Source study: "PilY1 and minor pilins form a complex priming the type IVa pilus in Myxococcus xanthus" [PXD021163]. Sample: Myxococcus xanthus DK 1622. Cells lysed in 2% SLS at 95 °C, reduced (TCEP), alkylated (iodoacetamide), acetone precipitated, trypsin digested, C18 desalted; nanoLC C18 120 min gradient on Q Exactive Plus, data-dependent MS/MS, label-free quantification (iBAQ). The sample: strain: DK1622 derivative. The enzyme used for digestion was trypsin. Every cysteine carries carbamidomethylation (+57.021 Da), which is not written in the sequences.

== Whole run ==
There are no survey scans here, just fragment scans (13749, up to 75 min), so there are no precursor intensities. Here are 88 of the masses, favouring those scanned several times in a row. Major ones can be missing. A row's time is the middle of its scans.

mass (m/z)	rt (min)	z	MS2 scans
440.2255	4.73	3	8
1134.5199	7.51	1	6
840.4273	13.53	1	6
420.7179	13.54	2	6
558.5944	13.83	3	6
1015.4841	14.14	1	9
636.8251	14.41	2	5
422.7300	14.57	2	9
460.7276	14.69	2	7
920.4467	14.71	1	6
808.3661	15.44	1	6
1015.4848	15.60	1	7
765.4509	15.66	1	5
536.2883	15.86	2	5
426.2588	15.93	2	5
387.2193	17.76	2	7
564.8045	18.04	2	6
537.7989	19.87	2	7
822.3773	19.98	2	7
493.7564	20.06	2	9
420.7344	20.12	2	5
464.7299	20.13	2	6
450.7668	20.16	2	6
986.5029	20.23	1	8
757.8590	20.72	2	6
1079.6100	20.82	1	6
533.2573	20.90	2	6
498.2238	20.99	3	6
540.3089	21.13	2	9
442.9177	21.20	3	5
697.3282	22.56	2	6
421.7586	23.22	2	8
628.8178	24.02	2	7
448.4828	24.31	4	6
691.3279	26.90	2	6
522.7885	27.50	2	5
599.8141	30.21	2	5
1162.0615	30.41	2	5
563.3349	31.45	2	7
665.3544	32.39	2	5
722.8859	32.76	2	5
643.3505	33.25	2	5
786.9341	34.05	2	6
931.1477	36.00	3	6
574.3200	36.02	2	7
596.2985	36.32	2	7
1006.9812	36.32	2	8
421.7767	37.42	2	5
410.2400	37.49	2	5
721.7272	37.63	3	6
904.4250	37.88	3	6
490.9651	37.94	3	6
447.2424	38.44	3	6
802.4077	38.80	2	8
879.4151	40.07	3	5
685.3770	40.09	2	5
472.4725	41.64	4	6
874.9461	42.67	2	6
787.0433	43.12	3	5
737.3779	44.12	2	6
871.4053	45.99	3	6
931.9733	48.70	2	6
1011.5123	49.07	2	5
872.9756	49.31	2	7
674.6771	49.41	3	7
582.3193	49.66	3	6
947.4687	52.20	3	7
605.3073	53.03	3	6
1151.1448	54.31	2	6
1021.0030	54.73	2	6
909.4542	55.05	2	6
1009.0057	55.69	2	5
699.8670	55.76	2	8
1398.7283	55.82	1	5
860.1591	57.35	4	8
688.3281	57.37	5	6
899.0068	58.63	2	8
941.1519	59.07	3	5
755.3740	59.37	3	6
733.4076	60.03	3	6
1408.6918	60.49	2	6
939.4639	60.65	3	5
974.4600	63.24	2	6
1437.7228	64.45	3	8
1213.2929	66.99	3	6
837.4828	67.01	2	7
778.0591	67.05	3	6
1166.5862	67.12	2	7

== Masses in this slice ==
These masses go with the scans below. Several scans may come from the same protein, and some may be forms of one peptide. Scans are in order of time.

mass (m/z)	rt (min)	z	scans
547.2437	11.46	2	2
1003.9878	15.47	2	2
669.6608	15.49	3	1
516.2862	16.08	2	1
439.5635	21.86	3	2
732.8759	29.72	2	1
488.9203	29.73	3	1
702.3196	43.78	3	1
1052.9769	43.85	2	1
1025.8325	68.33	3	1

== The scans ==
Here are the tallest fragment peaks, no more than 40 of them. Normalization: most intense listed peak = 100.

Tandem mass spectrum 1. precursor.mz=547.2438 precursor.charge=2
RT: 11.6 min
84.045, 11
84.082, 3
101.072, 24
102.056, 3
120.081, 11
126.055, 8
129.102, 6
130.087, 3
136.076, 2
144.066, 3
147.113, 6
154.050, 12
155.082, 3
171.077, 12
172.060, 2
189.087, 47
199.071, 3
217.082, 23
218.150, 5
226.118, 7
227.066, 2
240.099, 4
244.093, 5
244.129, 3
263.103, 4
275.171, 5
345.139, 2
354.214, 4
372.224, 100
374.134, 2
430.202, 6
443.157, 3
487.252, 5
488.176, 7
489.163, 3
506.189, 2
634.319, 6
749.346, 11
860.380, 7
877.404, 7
Likeliest peptide: SEQDFDPGAK
Estimated probability: 99%
Other contenders: nothing close
Fragment matches:
  84.05 Imm-E-18
  84.08 Imm-K-17
  101.07 Imm-Q
  102.06 Imm-E
  120.08 Imm-F
  129.10 y1-18
  130.09 y1-17
  147.11 y1
  155.08 int PG
  189.09 a2
  199.07 b2-18
  217.08 b2
  218.15 y2
  226.12 int PGA
  244.09 int QD
  244.13 y5(2+)
  263.10 int DF
  275.17 y3
  345.14 b3
  354.21 y4-18
  372.22 y4
  430.20 y8-18(2+)
  487.25 y5
  506.19 int QDFD
  634.32 y6
  749.35 y7
  860.38 y8-17
  877.40 y8

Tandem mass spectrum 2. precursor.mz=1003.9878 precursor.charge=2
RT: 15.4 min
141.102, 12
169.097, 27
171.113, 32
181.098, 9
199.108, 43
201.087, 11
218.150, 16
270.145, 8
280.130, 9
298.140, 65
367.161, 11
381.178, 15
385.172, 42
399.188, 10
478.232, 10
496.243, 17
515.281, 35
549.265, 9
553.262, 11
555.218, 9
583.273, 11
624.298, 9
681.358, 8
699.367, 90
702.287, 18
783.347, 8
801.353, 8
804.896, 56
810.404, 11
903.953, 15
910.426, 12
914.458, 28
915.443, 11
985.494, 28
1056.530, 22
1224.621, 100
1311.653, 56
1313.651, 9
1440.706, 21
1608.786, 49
Likeliest peptide: EAPTPAESPAAASQPSPAEAK
Estimated probability: 99%
Other contenders: nothing close
Fragment matches:
  141.10 int AP-28
  169.10 int AP
  171.11 int PT-28
  181.10 int PT-18
  199.11 int PT
  201.09 b2
  218.15 y2
  270.15 a3
  280.13 b3-18
  298.14 b3
  381.18 b4-18
  385.17 int PAES
  399.19 b4
  478.23 b5-18
  496.24 b5
  515.28 y5
  549.27 b6-18
  553.26 int PAESPA
  583.27 int PTPAES
  681.36 y7-18
  699.37 y7
  783.35 b8
  804.90 y17(2+)
  810.40 y8-17
  903.95 y19(2+)
  914.46 y9
  985.49 y10
  1056.53 y11
  1224.62 y13
  1311.65 y14
  1440.71 y15
  1608.79 y17

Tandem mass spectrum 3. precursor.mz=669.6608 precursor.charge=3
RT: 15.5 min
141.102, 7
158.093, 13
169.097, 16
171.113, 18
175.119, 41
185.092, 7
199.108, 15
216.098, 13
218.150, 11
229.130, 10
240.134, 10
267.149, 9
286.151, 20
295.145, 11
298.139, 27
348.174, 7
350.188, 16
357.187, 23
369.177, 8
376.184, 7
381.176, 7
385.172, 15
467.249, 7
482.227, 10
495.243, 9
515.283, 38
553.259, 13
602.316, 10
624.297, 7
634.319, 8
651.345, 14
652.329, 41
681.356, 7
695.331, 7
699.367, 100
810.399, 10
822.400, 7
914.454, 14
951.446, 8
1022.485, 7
Same neutral mass as scan 2, at another charge and at about the same time. Recurring here: that scan's b3, y2, y5, y7 and y9.
Likeliest peptide: EAPTPAESPAAASQPSPAEAK
Estimated probability: 90%
Other contenders: nothing close
Fragment matches:
  141.10 int AP-28
  169.10 int AP
  171.11 int PT-28
  185.09 int SP
  199.11 int PT
  216.10 int SQ
  218.15 y2
  240.13 int PAA
  298.14 b3
  350.19 y7(2+)
  369.18 int PAEA
  381.18 b4-18
  385.17 int PAES
  482.23 int PAESP
  515.28 y5
  553.26 int PAESPA
  602.32 y6
  681.36 y7-18
  699.37 y7
  810.40 y8-17
  914.45 y9
  951.45 b10
  1022.49 b11

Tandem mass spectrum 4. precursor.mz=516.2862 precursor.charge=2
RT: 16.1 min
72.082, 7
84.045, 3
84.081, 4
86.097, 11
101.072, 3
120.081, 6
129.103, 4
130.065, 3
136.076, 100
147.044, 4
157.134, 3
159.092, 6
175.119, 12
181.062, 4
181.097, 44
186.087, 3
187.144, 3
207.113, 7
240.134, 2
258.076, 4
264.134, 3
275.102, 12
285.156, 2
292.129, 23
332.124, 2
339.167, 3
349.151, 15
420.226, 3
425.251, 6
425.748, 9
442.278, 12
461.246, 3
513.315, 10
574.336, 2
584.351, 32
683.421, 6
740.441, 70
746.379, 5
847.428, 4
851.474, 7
Likeliest peptide: YQGVAAPVAR
Estimated probability: 99%
Other contenders: nothing close
Fragment matches:
  72.08 Imm-V
  84.05 Imm-Q-17
  101.07 Imm-Q
  136.08 Imm-Y
  175.12 y1
  186.09 int QG
  240.13 int AAP
  264.13 a2
  275.10 b2-17
  285.16 int QGV
  292.13 b2
  332.12 b3-17
  349.15 b3
  425.25 y4-17
  442.28 y4
  513.32 y5
  584.35 y6
  683.42 y7
  740.44 y8
  851.47 y9-17

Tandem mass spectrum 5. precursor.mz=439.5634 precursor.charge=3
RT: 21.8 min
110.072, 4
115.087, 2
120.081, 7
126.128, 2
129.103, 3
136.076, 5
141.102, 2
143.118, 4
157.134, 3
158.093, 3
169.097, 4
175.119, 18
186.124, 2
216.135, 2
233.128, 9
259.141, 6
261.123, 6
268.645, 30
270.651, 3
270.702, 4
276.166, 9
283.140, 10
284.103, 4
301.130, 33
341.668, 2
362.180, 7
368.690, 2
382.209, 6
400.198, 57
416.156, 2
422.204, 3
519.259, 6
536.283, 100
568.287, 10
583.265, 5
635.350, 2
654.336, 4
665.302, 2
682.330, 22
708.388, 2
Likeliest peptide: YHVPANVPYTR
Estimated probability: 99%
Other contenders: nothing close
Fragment matches:
  110.07 Imm-H
  136.08 Imm-Y
  141.10 int PA-28
  158.09 y1-17
  169.10 int PA
  175.12 y1
  233.13 int PY-28
  259.14 y2-17
  261.12 int PY
  268.65 y4(2+)
  276.17 y2
  283.14 int PAN
  301.13 b2
  341.67 b6(2+)
  382.21 int VPAN
  400.20 b3
  422.20 y3-17
  519.26 y4-17
  536.28 y4
  568.29 b5
  635.35 y5
  654.34 a6
  665.30 b6-17
  682.33 b6

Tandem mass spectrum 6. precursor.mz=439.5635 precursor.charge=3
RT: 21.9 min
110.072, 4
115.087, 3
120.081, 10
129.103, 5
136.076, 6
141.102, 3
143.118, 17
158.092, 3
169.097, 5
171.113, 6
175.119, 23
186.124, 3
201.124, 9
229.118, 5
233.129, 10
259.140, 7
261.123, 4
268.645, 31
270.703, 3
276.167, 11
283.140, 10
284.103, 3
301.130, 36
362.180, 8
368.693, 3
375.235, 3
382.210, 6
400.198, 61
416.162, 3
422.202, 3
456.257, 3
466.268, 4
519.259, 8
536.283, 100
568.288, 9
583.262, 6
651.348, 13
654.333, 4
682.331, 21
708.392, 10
Same precursor as scan 5 and at about the same time. The peaks in common include that scan's b2, b3, b5, b6, y1, y2, y4 and y4(2+).
Likeliest peptide: YHVPANVPYTR
Estimated probability: 99%
Other contenders: nothing close
Fragment matches:
  110.07 Imm-H
  136.08 Imm-Y
  141.10 int PA-28
  158.09 y1-17
  169.10 int PA
  175.12 y1
  233.13 int PY-28
  259.14 y2-17
  261.12 int PY
  268.65 y4(2+)
  276.17 y2
  283.14 int PAN
  301.13 b2
  382.21 int VPAN
  400.20 b3
  422.20 y3-17
  519.26 y4-17
  536.28 y4
  568.29 b5
  654.33 a6
  682.33 b6

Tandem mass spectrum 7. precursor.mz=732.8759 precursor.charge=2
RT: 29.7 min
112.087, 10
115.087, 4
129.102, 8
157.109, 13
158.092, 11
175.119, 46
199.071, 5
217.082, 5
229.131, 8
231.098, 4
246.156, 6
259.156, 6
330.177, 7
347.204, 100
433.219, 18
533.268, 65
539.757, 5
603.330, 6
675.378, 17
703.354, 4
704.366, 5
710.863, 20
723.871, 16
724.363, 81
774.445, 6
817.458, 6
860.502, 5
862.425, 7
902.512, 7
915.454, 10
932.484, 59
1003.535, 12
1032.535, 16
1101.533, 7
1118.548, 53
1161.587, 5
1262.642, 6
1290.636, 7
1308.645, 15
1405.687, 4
Likeliest peptide: RFEGLTLDADTAR
Estimated probability: 99%
Other contenders: nothing close
Fragment matches:
  112.09 Imm-R-17
  157.11 y1-18
  158.09 y1-17
  175.12 y1
  199.07 int DT-18
  217.08 int DT
  229.13 y2-17
  246.16 y2
  330.18 y3-17
  347.20 y3
  433.22 b3
  533.27 y5
  603.33 b5
  704.37 b6
  723.87 p-18(2+)
  724.36 p-17(2+)
  817.46 b7
  862.43 y8
  915.45 b8-17
  932.48 b8
  1032.54 y10
  1118.55 b10
  1161.59 y11
  1262.64 a12
  1290.64 b12
  1308.65 y12

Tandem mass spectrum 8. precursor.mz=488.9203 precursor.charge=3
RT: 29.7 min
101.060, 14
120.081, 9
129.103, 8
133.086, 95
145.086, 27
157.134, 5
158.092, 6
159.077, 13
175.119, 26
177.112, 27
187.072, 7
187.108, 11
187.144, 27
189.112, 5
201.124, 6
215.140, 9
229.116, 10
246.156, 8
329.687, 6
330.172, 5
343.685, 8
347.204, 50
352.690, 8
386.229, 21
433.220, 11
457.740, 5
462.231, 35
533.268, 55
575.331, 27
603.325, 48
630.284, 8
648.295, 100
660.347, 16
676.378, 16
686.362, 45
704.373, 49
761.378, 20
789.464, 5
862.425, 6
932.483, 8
Same neutral mass as scan 7, in a different charge state and at about the same time. The peaks in common include that scan's b5, b6, b8, y1, y2, y3, y5 and y8.
Likeliest peptide: RFEGLTLDADTAR
Estimated probability: 99%
Other contenders: nothing close
Fragment matches:
  120.08 Imm-F
  158.09 y1-17
  159.08 int EG-28
  175.12 y1
  187.07 int EG
  187.14 int LT-28
  215.14 int LT
  246.16 y2
  343.69 b6-18(2+)
  347.20 y3
  352.69 b6(2+)
  433.22 b3
  457.74 b8-18(2+)
  462.23 y4
  533.27 y5
  575.33 a5
  603.33 b5
  630.28 y6-18
  648.30 y6
  676.38 a6
  686.36 b6-18
  704.37 b6
  761.38 y7
  862.43 y8
  932.48 b8

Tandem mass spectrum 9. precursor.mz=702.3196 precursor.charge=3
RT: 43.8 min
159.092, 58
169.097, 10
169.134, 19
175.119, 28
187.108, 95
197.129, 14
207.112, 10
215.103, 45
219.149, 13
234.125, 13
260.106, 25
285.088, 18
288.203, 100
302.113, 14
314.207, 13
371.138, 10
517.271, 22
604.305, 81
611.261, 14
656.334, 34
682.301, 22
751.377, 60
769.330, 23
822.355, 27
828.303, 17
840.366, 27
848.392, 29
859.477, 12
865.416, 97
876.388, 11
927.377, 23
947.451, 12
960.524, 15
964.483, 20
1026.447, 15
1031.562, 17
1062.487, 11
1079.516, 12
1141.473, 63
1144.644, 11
Likeliest peptide: DVVCHASAWDVNFSNDLR
Estimated probability: 99%
Other contenders: nothing close
Fragment matches:
  159.09 Imm-W
  175.12 y1
  187.11 a2
  215.10 b2
  260.11 int VC
  288.20 y2
  302.11 int WD
  517.27 y4
  604.31 y5
  611.26 b5
  682.30 b6
  751.38 y6
  769.33 b7
  822.36 b8-18
  840.37 b8
  848.39 y7-17
  865.42 y7
  947.45 y8-17
  964.48 y8
  1026.45 b9
  1062.49 y9-17
  1079.52 y9
  1141.47 b10

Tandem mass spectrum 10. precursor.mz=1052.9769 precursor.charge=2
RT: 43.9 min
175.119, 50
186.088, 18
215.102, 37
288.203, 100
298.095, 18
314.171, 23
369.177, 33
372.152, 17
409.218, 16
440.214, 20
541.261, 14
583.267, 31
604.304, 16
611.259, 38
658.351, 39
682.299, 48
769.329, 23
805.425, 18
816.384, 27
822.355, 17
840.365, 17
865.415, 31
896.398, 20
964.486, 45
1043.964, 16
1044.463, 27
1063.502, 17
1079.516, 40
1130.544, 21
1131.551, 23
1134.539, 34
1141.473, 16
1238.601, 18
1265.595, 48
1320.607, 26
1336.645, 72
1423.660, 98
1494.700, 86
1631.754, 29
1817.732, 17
The same neutral mass as scan 9, in a different charge state and at about the same time. Recurring here: that scan's b8, b10, y1, y2, y5, y7, y8 and y9.
Likeliest peptide: DVVCHASAWDVNFSNDLR
Estimated probability: 99%
Other contenders: nothing close
Fragment matches:
  175.12 y1
  215.10 b2
  288.20 y2
  298.10 int CH
  314.17 b3
  583.27 a5
  604.30 y5
  611.26 b5
  682.30 b6
  769.33 b7
  816.38 y14(2+)
  822.36 b8-18
  840.37 b8
  865.42 y7
  896.40 y15(2+)
  964.49 y8
  1043.96 p-18(2+)
  1044.46 p-17(2+)
  1079.52 y9
  1141.47 b10
  1265.60 y10
  1423.66 y12
  1494.70 y13
  1631.75 y14

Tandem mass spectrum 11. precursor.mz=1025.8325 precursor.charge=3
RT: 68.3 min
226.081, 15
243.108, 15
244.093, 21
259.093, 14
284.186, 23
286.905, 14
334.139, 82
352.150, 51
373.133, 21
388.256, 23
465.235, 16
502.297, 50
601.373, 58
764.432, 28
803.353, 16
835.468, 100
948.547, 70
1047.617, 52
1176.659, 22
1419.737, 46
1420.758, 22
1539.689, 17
Likeliest peptide: STYITDDTEQNAAFVNEEVLAYVNGAIK
Estimated probability: 90%
Other contenders: nothing close
Fragment matches:
  226.08 int NE-18
  243.11 int QN
  244.09 int NE
  259.09 int EE
  334.14 b3-18
  352.15 b3
  373.13 int NEE
  388.26 y4
  465.24 b4
  502.30 y5
  601.37 y6
  764.43 y7
  835.47 y8
  948.55 y9
  1047.62 y10
  1176.66 y11
  1419.74 y13

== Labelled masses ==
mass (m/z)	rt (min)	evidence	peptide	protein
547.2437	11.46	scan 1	SEQDFDPGAK	Peptidyl-dipeptidase A (Q1D6F2)
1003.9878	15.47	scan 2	EAPTPAESPAAASQPSPAEAK	Peptidyl-dipeptidase A (Q1D6F2)
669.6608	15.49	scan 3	EAPTPAESPAAASQPSPAEAK	Peptidyl-dipeptidase A (Q1D6F2)
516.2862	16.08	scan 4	YQGVAAPVAR	Peptidyl-dipeptidase A (Q1D6F2)
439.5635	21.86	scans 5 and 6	YHVPANVPYTR	Peptidyl-dipeptidase A (Q1D6F2)
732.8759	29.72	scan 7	RFEGLTLDADTAR	Peptidyl-dipeptidase A (Q1D6F2)
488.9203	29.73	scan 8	RFEGLTLDADTAR	Peptidyl-dipeptidase A (Q1D6F2)
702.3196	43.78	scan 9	DVVCHASAWDVNFSNDLR	Peptidyl-dipeptidase A (Q1D6F2)
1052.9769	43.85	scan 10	DVVCHASAWDVNFSNDLR	Peptidyl-dipeptidase A (Q1D6F2)
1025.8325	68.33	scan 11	STYITDDTEQNAAFVNEEVLAYVNGAIK	Peptidyl-dipeptidase A (Q1D6F2)

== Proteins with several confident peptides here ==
- Scans 1, 2, 3, 4, 5, 6, 7, 8, 9, 10 and 11: 7 peptides of Peptidyl-dipeptidase A (MXAN_3581, Q1D6F2). These scans cover residues 34-54, 79-106, 110-122, 360-377 and 502-532 of its 624 residues.